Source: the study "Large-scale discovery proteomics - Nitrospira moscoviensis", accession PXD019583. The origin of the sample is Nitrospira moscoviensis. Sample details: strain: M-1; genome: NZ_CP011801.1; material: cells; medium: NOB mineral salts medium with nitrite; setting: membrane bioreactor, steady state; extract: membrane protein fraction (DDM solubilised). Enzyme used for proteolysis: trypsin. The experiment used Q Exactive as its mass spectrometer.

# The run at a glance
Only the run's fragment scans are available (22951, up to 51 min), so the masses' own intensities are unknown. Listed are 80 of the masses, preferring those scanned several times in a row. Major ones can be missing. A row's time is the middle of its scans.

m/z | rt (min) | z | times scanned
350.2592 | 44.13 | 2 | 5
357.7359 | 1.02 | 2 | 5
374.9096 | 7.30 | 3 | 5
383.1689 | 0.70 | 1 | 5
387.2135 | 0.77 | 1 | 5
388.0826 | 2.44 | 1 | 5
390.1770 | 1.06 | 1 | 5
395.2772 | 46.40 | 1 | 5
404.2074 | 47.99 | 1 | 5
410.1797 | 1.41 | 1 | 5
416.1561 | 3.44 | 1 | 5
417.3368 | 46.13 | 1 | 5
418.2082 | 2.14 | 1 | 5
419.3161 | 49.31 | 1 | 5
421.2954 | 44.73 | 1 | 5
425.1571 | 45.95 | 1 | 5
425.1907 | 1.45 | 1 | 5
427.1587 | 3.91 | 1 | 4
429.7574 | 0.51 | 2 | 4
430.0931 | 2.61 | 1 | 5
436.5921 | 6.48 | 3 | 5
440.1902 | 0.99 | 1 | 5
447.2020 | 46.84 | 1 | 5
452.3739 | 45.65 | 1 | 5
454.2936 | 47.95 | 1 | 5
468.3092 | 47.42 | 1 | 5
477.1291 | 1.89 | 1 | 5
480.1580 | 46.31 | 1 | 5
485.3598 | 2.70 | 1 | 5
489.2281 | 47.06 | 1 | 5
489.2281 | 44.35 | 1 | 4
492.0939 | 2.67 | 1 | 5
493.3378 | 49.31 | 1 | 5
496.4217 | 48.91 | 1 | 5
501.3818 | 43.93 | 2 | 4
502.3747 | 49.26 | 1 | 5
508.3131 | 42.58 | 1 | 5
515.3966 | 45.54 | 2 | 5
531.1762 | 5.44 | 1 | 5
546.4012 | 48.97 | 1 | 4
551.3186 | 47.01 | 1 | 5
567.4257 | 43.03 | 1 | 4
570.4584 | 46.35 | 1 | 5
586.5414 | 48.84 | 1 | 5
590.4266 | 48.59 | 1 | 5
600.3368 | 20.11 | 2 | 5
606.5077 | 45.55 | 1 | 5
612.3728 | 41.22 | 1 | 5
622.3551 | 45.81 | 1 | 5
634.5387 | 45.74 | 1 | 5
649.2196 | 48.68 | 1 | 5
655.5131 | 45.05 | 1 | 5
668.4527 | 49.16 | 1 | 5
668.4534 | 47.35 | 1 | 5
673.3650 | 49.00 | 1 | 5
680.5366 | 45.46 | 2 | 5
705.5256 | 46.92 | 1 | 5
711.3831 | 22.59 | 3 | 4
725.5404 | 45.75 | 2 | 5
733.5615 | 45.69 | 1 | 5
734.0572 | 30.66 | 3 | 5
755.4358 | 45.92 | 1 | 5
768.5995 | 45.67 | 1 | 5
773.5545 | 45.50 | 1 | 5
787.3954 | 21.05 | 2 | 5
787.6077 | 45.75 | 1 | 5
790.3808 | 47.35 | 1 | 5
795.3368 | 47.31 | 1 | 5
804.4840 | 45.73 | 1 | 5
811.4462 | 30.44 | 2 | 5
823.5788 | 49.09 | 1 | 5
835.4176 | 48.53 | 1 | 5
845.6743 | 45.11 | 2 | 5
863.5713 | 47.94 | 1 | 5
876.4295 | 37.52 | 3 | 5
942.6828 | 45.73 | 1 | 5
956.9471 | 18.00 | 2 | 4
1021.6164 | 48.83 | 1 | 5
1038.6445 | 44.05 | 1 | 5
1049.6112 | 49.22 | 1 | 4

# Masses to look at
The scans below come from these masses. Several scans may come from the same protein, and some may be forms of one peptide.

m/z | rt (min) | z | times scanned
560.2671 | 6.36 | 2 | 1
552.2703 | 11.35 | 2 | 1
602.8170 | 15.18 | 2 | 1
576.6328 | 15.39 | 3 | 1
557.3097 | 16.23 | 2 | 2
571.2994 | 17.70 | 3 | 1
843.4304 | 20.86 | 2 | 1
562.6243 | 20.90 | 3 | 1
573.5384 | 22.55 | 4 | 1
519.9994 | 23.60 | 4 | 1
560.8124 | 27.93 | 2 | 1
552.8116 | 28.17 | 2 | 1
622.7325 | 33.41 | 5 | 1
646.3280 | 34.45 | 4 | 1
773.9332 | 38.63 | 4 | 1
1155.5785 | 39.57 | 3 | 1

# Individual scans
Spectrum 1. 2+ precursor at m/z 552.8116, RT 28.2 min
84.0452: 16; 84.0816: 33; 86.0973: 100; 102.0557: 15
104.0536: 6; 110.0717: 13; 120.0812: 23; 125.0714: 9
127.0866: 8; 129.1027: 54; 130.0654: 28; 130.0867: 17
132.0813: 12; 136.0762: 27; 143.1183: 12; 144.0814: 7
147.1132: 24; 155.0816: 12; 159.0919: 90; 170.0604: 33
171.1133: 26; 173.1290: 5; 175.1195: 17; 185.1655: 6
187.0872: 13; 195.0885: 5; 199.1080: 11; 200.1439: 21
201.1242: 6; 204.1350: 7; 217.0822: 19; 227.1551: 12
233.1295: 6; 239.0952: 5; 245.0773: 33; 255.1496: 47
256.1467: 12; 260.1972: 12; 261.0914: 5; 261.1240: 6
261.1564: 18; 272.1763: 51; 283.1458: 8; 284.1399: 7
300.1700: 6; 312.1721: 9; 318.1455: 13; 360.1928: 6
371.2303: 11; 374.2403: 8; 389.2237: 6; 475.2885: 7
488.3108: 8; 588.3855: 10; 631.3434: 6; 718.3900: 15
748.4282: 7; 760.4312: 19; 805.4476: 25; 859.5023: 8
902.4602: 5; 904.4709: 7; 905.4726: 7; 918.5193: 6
First choice: WLGPYVELK, probability 99%
Protein: Uncharacterized protein (NITMOv2_1266, A0A0K2G9Z6)
Annotation:
147.1132 → y(1)+
260.1972 → y(2)+
488.3108 → y(4)+
748.4282 → y(6)+
805.4476 → y(7)+
918.5193 → y(8)+
300.1700 → b(2)+
129.1027 → y(1)-H2O+
130.0867 → y(1)-NH3+
371.2303 → y(3)-H2O+
272.1763 → a(2)+
318.1455 → internal GPY
360.1928 → internal PYV
84.0452 → imm E-H2O
84.0816 → imm K-NH3
86.0973 → imm L/I
102.0557 → imm E
136.0762 → imm Y
159.0919 → imm W
Apparently also in the isolation window: TPWGWTIGGK (2+, m/z 551.79): b(2)+ 199.1080, y(2)+ 204.1350, y(3)+ 261.1564, y(4)+ 374.2403, y(5)+ 475.2885, y(7)+ 718.3900, y(8)+ 904.4709

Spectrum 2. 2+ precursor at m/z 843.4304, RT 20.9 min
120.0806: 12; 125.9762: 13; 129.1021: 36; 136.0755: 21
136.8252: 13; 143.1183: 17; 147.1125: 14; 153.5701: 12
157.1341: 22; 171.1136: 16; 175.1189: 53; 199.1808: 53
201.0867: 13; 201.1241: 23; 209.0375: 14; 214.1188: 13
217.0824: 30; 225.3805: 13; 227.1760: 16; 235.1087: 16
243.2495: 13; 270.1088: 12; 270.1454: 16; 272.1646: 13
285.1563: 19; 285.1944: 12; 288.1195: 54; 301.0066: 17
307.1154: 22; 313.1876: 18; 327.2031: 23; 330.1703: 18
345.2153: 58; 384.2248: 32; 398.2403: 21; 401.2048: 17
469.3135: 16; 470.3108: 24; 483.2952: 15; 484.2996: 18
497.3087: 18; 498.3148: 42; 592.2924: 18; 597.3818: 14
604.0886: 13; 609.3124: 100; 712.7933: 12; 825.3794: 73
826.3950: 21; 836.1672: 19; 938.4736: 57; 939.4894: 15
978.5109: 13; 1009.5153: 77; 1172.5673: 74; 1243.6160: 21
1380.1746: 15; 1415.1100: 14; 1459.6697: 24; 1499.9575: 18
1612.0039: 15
First choice: LLSEAYALSEPAHER, probability 99%
Protein: Uncharacterized protein (NITMOv2_0793, A0A0K2G8E1)
Annotation:
175.1189 → y(1)+
609.3124 → y(5)+
825.3794 → y(7)+
938.4736 → y(8)+
1009.5153 → y(9)+
1172.5673 → y(10)+
1243.6160 → y(11)+
1459.6697 → y(13)+
227.1760 → b(2)+
592.2924 → y(5)-NH3+
199.1808 → a(2)+
270.1088 → internal SEA-H2O
288.1195 → internal SEA
401.2048 → internal LSEA
136.0755 → imm Y

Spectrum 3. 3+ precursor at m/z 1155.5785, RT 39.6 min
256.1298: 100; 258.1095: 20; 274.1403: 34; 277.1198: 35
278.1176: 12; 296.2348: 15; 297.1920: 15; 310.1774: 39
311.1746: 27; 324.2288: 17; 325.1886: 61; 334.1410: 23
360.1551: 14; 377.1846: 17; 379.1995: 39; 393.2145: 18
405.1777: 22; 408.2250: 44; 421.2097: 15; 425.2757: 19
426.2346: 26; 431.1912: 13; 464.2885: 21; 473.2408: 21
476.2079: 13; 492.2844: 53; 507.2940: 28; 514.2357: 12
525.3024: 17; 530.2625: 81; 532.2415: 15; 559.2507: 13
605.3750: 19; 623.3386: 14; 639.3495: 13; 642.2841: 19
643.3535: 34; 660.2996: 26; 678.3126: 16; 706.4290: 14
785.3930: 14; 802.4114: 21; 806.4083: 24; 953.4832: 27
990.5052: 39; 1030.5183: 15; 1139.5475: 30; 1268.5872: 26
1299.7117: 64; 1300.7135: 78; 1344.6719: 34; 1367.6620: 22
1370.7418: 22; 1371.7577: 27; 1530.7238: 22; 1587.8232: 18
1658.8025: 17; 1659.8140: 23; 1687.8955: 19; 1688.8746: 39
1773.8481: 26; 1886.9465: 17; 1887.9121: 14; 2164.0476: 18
First choice: TTAFEGAVPNITVNYIDKYVEGEFYLGYYK, probability 99%
Protein: Uncharacterized protein (NITMOv2_1266, A0A0K2G9Z6)
Annotation:
310.1774 → y(2)+
473.2408 → y(3)+
530.2625 → y(4)+
643.3535 → y(5)+
806.4083 → y(6)+
953.4832 → y(7)+
1139.5475 → y(9)+
1268.5872 → y(10)+
1367.6620 → y(11)+
1530.7238 → y(12)+
1658.8025 → y(13)+
1773.8481 → y(14)+
1886.9465 → y(15)+
2164.0476 → y(17)+
1344.6719 → y(22)++
274.1403 → b(3)+
421.2097 → b(4)+
678.3126 → b(7)+
1659.8140 → b(29)++
256.1298 → b(3)-H2O+
532.2415 → b(5)-H2O+
660.2996 → b(7)-H2O+
393.2145 → a(4)+
258.1095 → internal EGA
311.1746 → internal VPN
325.1886 → internal PNI
334.1410 → internal FEG
377.1846 → internal VNY
405.1777 → internal AFEG
426.2346 → internal PNIT
525.3024 → internal PNITV
639.3495 → internal PNITVN

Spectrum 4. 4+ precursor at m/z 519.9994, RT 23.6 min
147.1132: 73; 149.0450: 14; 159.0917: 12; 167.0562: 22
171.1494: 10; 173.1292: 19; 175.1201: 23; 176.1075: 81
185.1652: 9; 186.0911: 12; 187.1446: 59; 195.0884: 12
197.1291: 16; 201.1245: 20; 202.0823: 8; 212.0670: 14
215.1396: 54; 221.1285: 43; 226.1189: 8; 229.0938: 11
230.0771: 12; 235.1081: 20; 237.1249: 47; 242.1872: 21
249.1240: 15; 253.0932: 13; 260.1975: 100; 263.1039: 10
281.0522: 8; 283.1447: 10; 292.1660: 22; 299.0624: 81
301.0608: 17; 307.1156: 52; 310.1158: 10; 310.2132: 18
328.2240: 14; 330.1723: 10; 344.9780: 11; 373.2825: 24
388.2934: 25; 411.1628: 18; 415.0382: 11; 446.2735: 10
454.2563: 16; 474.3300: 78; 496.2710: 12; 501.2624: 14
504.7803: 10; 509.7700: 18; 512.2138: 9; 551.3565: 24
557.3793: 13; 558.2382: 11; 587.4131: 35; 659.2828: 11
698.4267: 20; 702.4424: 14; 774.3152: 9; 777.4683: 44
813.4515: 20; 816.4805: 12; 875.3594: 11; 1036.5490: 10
First choice: FTTGHDFTDNQDFYKLK, probability 99%
Protein: Uncharacterized protein (NITMOv2_1266, A0A0K2G9Z6)
Annotation:
147.1132 → y(1)+
260.1975 → y(2)+
388.2934 → y(3)+
551.3565 → y(4)+
698.4267 → y(5)+
813.4515 → y(6)+
249.1240 → b(2)+
659.2828 → b(6)+
242.1872 → y(2)-H2O+
221.1285 → a(2)+
310.1158 → internal GHD
411.1628 → internal TGHD

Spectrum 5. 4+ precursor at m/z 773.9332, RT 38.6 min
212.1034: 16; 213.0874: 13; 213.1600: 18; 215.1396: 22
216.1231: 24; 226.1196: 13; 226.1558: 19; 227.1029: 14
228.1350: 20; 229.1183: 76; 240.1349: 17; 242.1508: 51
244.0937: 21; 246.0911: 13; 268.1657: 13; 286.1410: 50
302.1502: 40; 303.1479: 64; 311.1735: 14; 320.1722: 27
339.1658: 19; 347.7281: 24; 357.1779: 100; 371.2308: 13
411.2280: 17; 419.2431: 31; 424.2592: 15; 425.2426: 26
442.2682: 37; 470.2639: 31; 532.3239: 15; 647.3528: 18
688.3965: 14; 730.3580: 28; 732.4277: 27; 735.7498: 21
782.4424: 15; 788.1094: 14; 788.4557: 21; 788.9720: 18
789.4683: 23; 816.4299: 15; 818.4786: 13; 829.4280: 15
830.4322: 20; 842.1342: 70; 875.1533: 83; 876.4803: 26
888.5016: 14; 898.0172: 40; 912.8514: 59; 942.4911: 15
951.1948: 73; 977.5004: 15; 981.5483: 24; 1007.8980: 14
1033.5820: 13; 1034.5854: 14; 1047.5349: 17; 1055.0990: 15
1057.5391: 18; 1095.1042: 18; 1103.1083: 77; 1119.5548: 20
First choice: AGLDLVYRPPTDFALAQTLLNELHLRR, probability 90%
Protein: Uncharacterized protein (NITMOv2_1004, A0A0K2G8Z6)
Annotation:
347.7281 → y(5)++
732.4277 → y(12)++
788.9720 → y(13)++
898.0172 → y(15)++
1103.1083 → y(19)++
735.7498 → y(19)+++
842.1342 → y(21)+++
875.1533 → y(22)+++
912.8514 → y(23)+++
951.1948 → y(24)+++
1007.8980 → y(26)+++
242.1508 → b(3)+
357.1779 → b(4)+
470.2639 → b(5)+
888.5016 → b(8)+
688.3965 → y(11)-NH3++
339.1658 → b(4)-H2O+
442.2682 → a(5)+
213.1600 → internal LV
215.1396 → internal TL
228.1350 → internal LN
229.1183 → internal LD
244.0937 → internal NE
286.1410 → internal GLD
320.1722 → internal YR
419.2431 → internal VYR
532.3239 → internal LVYR
789.4683 → y(13)++ iso1

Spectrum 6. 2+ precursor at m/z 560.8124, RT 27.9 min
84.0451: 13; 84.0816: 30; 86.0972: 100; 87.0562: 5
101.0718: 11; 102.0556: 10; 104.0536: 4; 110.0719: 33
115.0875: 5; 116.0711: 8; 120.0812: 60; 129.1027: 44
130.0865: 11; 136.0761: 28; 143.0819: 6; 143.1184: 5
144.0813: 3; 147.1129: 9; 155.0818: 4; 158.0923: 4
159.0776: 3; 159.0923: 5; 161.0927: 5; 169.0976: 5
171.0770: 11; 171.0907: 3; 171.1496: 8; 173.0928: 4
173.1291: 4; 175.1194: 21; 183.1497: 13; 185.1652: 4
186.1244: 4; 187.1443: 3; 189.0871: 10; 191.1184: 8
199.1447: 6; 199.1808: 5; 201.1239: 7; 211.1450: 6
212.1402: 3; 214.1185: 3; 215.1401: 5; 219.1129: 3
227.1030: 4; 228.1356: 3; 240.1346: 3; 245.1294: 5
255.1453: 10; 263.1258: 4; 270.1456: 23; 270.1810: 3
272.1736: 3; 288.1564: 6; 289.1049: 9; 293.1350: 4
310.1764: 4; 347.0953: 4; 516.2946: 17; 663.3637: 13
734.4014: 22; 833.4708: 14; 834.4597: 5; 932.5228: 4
First choice: STVVAFPFPR, probability 99%
Protein: DUF502 domain-containing protein (NITMOv2_0248, A0A0K2G7U6)
Annotation:
175.1194 → y(1)+
272.1736 → y(2)+
516.2946 → y(4)+
663.3637 → y(5)+
734.4014 → y(6)+
833.4708 → y(7)+
189.0871 → b(2)+
288.1564 → b(3)+
158.0923 → y(1)-NH3+
255.1453 → y(2)-NH3+
171.0770 → b(2)-H2O+
270.1456 → b(3)-H2O+
161.0927 → a(2)+
270.1810 → internal VVA
120.0812 → imm F

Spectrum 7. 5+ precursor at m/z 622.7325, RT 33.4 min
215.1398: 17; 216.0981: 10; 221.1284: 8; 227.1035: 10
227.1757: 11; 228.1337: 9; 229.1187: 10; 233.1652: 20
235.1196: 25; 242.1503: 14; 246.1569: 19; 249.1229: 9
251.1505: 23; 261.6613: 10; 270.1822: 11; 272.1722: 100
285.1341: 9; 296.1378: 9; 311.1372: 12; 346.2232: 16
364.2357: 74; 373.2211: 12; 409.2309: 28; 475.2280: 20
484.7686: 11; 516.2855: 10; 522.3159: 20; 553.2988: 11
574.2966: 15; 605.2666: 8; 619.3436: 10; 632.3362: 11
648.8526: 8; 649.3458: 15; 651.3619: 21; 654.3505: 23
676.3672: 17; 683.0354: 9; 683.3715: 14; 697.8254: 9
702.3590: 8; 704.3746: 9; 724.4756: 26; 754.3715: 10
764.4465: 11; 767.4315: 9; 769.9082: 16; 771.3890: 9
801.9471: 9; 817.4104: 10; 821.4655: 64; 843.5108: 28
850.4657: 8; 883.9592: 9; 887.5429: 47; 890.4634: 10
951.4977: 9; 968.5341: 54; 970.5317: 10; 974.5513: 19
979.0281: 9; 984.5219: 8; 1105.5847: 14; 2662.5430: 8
First choice: LLHPSQYEWTHNLLIASHFGLELHPR selected as M+1, probability 95%
Protein: Uncharacterized protein (NITMOv2_1004, A0A0K2G8Z6)
Annotation:
272.1722 → y(2)+
409.2309 → y(3)+
522.3159 → y(4)+
261.6613 → y(4)++
651.3619 → y(5)+
764.4465 → y(6)+
821.4655 → y(7)+
968.5341 → y(8)+
484.7686 → y(8)++
1105.5847 → y(9)+
553.2988 → y(9)++
632.3362 → y(11)++
227.1757 → b(2)+
364.2357 → b(3)+
951.4977 → y(8)-NH3+
850.4657 → y(15)-NH3++
346.2232 → b(3)-H2O+
216.0981 → internal SQ
228.1337 → internal NL
235.1196 → internal HP
251.1505 → internal LH
285.1341 → internal HF
296.1378 → internal ASH

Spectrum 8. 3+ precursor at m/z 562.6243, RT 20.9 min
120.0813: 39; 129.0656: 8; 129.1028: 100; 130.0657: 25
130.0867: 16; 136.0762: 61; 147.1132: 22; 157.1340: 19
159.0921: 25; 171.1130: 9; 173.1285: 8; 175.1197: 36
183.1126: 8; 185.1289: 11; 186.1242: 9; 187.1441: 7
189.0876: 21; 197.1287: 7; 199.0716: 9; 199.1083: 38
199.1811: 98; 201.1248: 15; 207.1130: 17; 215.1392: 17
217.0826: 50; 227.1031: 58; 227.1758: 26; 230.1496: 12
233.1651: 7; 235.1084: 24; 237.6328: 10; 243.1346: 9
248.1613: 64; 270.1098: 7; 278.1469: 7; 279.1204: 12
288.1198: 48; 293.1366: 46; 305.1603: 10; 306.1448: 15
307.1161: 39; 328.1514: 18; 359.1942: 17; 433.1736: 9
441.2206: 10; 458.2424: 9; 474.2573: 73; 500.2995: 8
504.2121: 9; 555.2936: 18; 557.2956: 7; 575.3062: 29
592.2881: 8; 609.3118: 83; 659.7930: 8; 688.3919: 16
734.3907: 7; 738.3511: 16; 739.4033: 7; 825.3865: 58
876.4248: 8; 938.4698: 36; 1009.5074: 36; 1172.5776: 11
The same neutral mass as scan 2, in a different charge state and at about the same time. Recurring here: scan 2's b(2)+, y(1)+, y(5)+, y(7)+, y(8)+, y(9)+ and y(10)+.
First choice: LLSEAYALSEPAHER, probability 99%
Protein: Uncharacterized protein (NITMOv2_0793, A0A0K2G8E1)
Annotation:
175.1197 → y(1)+
441.2206 → y(3)+
609.3118 → y(5)+
305.1603 → y(5)++
738.3511 → y(6)+
825.3865 → y(7)+
938.4698 → y(8)+
1009.5074 → y(9)+
1172.5776 → y(10)+
227.1758 → b(2)+
592.2881 → y(5)-NH3+
199.1811 → a(2)+
270.1098 → internal SEA-H2O
288.1198 → internal SEA
306.1448 → internal AYA
136.0762 → imm Y
Apparently also in the isolation window: KGWKQWM(+15.99)DDGSPELTPETK (4+, m/z 563.02): y(1)+ 147.1132, b(2)+ 186.1242, y(2)+ 248.1613, y(4)+ 474.2573, b(4)+ 500.2995, y(5)+ 575.3062, y(6)+ 688.3919

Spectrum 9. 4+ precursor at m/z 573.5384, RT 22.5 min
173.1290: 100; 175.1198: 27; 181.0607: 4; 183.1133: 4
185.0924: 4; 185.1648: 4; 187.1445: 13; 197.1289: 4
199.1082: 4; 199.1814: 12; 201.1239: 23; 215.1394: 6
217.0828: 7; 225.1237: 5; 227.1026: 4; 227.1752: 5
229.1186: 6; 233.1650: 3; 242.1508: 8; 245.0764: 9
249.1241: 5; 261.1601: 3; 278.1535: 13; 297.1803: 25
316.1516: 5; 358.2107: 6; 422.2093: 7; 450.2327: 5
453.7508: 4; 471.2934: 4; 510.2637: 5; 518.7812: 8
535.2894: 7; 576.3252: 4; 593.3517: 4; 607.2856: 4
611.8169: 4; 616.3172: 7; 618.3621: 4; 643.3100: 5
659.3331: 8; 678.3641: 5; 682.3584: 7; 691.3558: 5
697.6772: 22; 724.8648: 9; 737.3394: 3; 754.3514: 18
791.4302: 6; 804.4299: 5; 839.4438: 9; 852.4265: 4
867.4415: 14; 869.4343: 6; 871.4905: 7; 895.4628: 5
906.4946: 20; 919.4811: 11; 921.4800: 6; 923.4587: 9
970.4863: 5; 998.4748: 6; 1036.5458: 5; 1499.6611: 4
First choice: SLDELERPEGESQLDYVRR, probability 99%
Protein: Uncharacterized protein (NITMOv2_1004, A0A0K2G8Z6)
Annotation:
175.1198 → y(1)+
593.3517 → y(4)+
297.1803 → y(4)++
1036.5458 → y(8)+
518.7812 → y(8)++
611.8169 → y(10)++
724.8648 → y(12)++
867.4415 → y(14)++
616.3172 → y(15)+++
659.3331 → y(16)+++
697.6772 → y(17)+++
201.1239 → b(2)+
316.1516 → b(3)+
422.2093 → b(7)++
576.3252 → y(4)-NH3+
691.3558 → y(5)-NH3+
804.4299 → y(6)-NH3+
510.2637 → y(8)-NH3++
183.1133 → b(2)-H2O+
923.4587 → b(8)-NH3+
173.1290 → a(2)+
199.1082 → internal PE-CO
217.0828 → internal ES
227.1026 → internal PE
229.1186 → internal LD
242.1508 → internal QL
245.0764 → internal DE

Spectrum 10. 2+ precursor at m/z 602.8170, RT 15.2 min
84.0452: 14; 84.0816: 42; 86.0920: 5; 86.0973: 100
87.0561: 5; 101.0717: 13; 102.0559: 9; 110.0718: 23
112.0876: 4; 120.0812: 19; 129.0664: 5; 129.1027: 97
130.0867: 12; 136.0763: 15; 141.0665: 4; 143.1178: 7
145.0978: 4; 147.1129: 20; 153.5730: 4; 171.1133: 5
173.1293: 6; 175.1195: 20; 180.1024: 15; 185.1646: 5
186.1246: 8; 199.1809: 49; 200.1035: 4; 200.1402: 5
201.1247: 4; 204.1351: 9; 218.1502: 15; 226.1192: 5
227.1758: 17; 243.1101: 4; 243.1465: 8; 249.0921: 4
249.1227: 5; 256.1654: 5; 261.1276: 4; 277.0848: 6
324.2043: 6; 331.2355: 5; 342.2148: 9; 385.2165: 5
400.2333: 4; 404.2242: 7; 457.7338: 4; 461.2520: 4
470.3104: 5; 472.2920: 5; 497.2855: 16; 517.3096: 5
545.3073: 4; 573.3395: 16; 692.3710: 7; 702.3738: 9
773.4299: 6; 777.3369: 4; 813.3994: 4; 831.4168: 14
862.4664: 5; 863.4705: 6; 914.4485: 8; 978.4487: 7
First choice: LLM(+15.99)EEGANIAK, probability 99%
Protein: Succinate--CoA ligase [ADP-forming] subunit beta (sucC, A0A0K2G945)
Annotation:
147.1129 → y(1)+
218.1502 → y(2)+
331.2355 → y(3)+
573.3395 → y(6)+
702.3738 → y(7)+
831.4168 → y(8)+
978.4487 → y(9)+
227.1758 → b(2)+
129.1027 → y(1)-H2O+
130.0867 → y(1)-NH3+
200.1402 → y(2)-H2O+
201.1247 → y(2)-NH3+
813.3994 → y(8)-H2O+
199.1809 → a(2)+
243.1101 → internal GAN
84.0452 → imm E-H2O
84.0816 → imm K-NH3
86.0973 → imm L/I
87.0561 → imm N
102.0559 → imm E

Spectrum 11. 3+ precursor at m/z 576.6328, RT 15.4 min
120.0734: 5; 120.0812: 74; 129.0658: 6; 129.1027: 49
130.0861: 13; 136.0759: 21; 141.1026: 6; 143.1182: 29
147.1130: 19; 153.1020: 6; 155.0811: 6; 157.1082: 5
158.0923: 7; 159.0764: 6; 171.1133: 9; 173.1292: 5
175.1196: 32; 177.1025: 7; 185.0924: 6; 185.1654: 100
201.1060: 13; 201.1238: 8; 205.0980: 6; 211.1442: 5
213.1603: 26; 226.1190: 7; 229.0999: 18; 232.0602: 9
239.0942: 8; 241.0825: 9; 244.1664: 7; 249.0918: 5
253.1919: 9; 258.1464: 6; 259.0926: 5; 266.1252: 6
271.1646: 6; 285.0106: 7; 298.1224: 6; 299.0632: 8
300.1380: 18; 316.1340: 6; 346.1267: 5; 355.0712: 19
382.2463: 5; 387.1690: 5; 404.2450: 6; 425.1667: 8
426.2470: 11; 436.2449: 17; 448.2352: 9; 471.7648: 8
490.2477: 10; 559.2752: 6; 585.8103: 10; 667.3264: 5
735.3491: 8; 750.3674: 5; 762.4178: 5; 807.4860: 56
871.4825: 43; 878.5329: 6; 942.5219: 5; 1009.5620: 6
First choice: LVEESPMAPGVKPM(+15.99)AR, probability 90%
Protein: Uncharacterized protein (NITMOv2_1004, A0A0K2G8Z6)
Annotation:
175.1196 → y(1)+
490.2477 → y(4)+
871.4825 → y(8)+
436.2449 → y(8)++
942.5219 → y(9)+
471.7648 → y(9)++
585.8103 → y(11)++
213.1603 → b(2)+
157.1082 → y(1)-H2O+
158.0923 → y(1)-NH3+
426.2470 → y(4)-CH4SO+
807.4860 → y(8)-CH4SO+
404.2450 → y(8)-CH4SO++
1009.5620 → y(10)-CH4SO+
185.1654 → a(2)+
226.1190 → internal APG
298.1224 → internal SPM-H2O
300.1380 → internal PMA
316.1340 → internal SPM
346.1267 → internal EES
382.2463 → internal PGVK
387.1690 → internal SPMA

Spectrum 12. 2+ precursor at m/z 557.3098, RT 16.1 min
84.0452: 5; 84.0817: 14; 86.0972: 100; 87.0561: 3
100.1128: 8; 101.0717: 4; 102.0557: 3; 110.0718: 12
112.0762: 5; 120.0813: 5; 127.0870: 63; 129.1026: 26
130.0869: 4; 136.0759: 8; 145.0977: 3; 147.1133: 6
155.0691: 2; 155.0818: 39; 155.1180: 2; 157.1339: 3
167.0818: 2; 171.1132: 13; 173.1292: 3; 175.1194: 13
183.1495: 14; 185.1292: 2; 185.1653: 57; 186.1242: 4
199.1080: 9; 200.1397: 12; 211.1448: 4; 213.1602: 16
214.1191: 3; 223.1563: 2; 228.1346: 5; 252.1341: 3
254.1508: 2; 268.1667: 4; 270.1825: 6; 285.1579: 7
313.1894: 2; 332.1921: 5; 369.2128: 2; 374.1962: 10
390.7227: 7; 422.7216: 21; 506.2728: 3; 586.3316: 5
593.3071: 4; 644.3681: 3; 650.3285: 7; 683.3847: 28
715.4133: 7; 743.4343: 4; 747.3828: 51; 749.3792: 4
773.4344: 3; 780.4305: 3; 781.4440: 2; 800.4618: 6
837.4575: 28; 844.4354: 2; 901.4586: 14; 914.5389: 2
First choice: IVGPPGSAM(+15.99)LR, probability 99%
Protein: Uncharacterized protein (NITMOv2_1004, A0A0K2G8Z6)
Annotation:
175.1194 → y(1)+
506.2728 → y(4)+
593.3071 → y(5)+
650.3285 → y(6)+
747.3828 → y(7)+
374.1962 → y(7)++
844.4354 → y(8)+
422.7216 → y(8)++
901.4586 → y(9)+
213.1602 → b(2)+
270.1825 → b(3)+
586.3316 → y(6)-CH4SO+
683.3847 → y(7)-CH4SO+
390.7227 → y(8)-CH4SO++
837.4575 → y(9)-CH4SO+
185.1653 → a(2)+
127.0870 → internal GP-CO
155.0818 → internal GP
252.1341 → internal GPP
254.1508 → internal VGP
86.0972 → imm L/I

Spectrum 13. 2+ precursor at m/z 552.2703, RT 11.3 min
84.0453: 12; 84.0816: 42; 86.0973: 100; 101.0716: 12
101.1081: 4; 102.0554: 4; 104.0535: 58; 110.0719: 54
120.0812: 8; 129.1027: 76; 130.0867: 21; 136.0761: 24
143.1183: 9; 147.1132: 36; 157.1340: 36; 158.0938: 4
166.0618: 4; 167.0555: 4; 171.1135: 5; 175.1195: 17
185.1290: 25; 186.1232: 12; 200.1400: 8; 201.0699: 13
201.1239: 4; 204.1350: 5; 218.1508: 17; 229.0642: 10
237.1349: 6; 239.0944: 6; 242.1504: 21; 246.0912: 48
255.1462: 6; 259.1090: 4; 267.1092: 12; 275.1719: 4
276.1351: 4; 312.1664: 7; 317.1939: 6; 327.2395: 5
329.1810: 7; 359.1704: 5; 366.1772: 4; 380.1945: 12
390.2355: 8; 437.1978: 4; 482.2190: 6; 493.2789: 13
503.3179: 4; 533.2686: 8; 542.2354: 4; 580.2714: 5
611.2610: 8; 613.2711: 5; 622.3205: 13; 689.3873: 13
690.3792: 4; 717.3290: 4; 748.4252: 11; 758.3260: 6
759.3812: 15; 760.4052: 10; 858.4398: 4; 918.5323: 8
First choice: MNVHEFQAK, probability 99%
Protein: Succinate--CoA ligase [ADP-forming] subunit beta (sucC, A0A0K2G945)
Annotation:
147.1132 → y(1)+
218.1508 → y(2)+
493.2789 → y(4)+
622.3205 → y(5)+
759.3812 → y(6)+
380.1945 → y(6)++
858.4398 → y(7)+
246.0912 → b(2)+
482.2190 → b(4)+
611.2610 → b(5)+
758.3260 → b(6)+
129.1027 → y(1)-H2O+
130.0867 → y(1)-NH3+
200.1400 → y(2)-H2O+
201.1239 → y(2)-NH3+
329.1810 → y(3)-NH3+
229.0642 → b(2)-NH3+
366.1772 → internal VHE
542.2354 → internal HEFQ
84.0453 → imm E-H2O
84.0816 → imm K-NH3
101.0716 → imm Q
101.1081 → imm K
102.0554 → imm E
104.0535 → imm M
110.0719 → imm H
120.0812 → imm F

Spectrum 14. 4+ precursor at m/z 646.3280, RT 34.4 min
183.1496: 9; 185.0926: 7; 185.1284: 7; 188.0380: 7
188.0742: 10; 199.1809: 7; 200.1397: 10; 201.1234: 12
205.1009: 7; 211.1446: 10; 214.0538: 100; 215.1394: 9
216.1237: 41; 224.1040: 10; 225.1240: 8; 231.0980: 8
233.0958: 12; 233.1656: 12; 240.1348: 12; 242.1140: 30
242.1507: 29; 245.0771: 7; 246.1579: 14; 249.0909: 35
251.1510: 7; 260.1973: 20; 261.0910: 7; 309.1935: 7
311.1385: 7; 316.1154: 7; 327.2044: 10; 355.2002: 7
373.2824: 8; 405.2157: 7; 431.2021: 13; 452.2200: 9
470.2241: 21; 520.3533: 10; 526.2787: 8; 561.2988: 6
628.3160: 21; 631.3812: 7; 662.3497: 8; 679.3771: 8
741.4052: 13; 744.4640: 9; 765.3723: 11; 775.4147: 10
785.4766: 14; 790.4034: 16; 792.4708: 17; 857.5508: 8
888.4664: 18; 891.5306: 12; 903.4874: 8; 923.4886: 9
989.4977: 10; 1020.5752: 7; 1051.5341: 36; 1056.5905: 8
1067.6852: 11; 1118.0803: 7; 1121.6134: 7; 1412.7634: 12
First choice: not identified

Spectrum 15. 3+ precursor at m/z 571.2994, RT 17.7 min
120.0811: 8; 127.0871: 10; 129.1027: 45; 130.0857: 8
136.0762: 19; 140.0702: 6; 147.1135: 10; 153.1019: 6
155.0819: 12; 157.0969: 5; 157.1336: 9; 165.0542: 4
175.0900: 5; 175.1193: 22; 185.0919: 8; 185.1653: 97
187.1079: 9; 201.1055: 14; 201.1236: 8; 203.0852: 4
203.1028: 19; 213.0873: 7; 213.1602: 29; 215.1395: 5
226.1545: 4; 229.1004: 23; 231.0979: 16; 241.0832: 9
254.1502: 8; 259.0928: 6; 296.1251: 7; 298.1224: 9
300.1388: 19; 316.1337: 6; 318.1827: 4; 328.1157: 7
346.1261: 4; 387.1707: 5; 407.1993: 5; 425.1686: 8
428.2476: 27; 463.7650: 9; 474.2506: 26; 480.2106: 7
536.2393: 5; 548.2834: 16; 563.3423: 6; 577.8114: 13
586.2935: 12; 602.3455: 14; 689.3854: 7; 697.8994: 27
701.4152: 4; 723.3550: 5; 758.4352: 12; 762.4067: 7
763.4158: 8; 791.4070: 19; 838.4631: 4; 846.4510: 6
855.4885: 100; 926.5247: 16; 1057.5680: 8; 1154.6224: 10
Relative to scan 11, this peptide measures about 16.00 Da lighter. Shared peaks include scan 11's b(2)+ and y(1)+. Moved by the same mass, divided by the ion's charge: scan 11's y(4)+ to 474.2506, y(8)+ to 855.4885, y(8)++ to 428.2476, y(9)+ to 926.5247, y(9)++ to 463.7650.
First choice: LVEESPMAPGVKPMAR, probability 90%
Protein: Uncharacterized protein (NITMOv2_1004, A0A0K2G8Z6)
Annotation:
175.1193 → y(1)+
474.2506 → y(4)+
602.3455 → y(5)+
701.4152 → y(6)+
758.4352 → y(7)+
855.4885 → y(8)+
428.2476 → y(8)++
926.5247 → y(9)+
463.7650 → y(9)++
1057.5680 → y(10)+
1154.6224 → y(11)+
577.8114 → y(11)++
213.1602 → b(2)+
838.4631 → y(8)-NH3+
185.1653 → a(2)+
127.0871 → internal PG-CO
129.1027 → internal GV-CO
155.0819 → internal PG
157.0969 → internal GV
175.0900 → internal MA-CO
185.0919 → internal SP
201.1055 → internal PM-CO
203.0852 → internal MA
226.1545 → internal KP
229.1004 → internal PM
231.0979 → internal EE-CO
241.0832 → internal EE-H2O
254.1502 → internal PGV
259.0928 → internal EE
298.1224 → internal SPM-H2O
300.1388 → internal PMA
316.1337 → internal SPM
328.1157 → internal EES-H2O
346.1261 → internal EES
387.1707 → internal SPMA

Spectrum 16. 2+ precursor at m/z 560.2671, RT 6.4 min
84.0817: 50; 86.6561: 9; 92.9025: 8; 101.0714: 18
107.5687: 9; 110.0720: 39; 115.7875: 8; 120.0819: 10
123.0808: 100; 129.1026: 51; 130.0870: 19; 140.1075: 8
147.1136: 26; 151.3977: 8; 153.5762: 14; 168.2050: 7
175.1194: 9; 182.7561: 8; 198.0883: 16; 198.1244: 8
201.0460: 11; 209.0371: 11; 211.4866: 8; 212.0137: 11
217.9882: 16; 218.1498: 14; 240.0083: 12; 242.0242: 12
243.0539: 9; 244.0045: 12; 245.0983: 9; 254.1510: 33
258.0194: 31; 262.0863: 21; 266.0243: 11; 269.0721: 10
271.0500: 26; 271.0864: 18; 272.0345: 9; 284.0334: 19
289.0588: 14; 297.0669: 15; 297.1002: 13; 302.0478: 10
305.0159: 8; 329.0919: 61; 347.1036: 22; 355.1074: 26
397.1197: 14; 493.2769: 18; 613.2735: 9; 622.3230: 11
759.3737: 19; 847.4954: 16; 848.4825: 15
Against scan 13, this peptide measures about 15.99 Da heavier. Recurring here: scan 13's y(1)+, y(2)+, y(4)+, y(5)+ and y(6)+. Moved by the same mass: scan 13's b(2)+ to 262.0863.
First choice: M(+15.99)NVHEFQAK, probability 99%
Protein: Succinate--CoA ligase [ADP-forming] subunit beta (sucC, A0A0K2G945)
Annotation:
147.1136 → y(1)+
218.1498 → y(2)+
493.2769 → y(4)+
622.3230 → y(5)+
759.3737 → y(6)+
262.0863 → b(2)+
129.1026 → y(1)-H2O+
130.0870 → y(1)-NH3+
198.0883 → b(2)-CH4SO+
84.0817 → imm K-NH3
101.0714 → imm Q
110.0720 → imm H
120.0819 → imm F

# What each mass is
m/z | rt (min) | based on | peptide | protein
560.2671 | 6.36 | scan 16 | M(+15.99)NVHEFQAK | sucC
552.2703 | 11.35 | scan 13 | MNVHEFQAK | sucC
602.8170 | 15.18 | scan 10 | LLM(+15.99)EEGANIAK | sucC
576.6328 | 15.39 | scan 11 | LVEESPMAPGVKPM(+15.99)AR | Uncharacterized protein (A0A0K2G8Z6)
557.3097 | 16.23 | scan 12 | IVGPPGSAM(+15.99)LR | Uncharacterized protein (A0A0K2G8Z6)
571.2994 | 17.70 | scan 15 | LVEESPMAPGVKPMAR | Uncharacterized protein (A0A0K2G8Z6)
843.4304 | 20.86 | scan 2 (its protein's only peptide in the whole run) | LLSEAYALSEPAHER | Uncharacterized protein (A0A0K2G8E1) (rests on one peptide)
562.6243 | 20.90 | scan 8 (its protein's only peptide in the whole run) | LLSEAYALSEPAHER | Uncharacterized protein (A0A0K2G8E1) (rests on one peptide)
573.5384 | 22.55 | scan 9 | SLDELERPEGESQLDYVRR | Uncharacterized protein (A0A0K2G8Z6)
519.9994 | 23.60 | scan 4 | FTTGHDFTDNQDFYKLK | Uncharacterized protein (A0A0K2G9Z6)
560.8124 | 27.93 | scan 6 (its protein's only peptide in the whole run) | STVVAFPFPR | DUF502 domain-containing protein (A0A0K2G7U6) (rests on one peptide)
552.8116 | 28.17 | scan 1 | WLGPYVELK | Uncharacterized protein (A0A0K2G9Z6)
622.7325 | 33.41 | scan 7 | LLHPSQYEWTHNLLIASHFGLELHPR selected as M+1 | Uncharacterized protein (A0A0K2G8Z6)
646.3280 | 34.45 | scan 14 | unknown | -
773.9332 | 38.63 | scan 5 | AGLDLVYRPPTDFALAQTLLNELHLRR | Uncharacterized protein (A0A0K2G8Z6)
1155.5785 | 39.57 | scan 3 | TTAFEGAVPNITVNYIDKYVEGEFYLGYYK | Uncharacterized protein (A0A0K2G9Z6)

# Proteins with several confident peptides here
- Scans 1, 3 and 4: 3 peptides of Uncharacterized protein (NITMOv2_1266, A0A0K2G9Z6). These scans cover residues 173-202, 284-292 and 301-317 of its 322 residues.
- Scans 5, 7, 9, 11, 12 and 15: 5 peptides of Uncharacterized protein (NITMOv2_1004, A0A0K2G8Z6). These scans cover residues 217-232, 237-247, 314-340, 441-459 and 511-536 of its 1050 residues.
- Scans 10, 13 and 16: 2 peptides of Succinate--CoA ligase [ADP-forming] subunit beta (sucC, A0A0K2G945). These scans cover residues 1-9 and 96-106 of its 392 residues.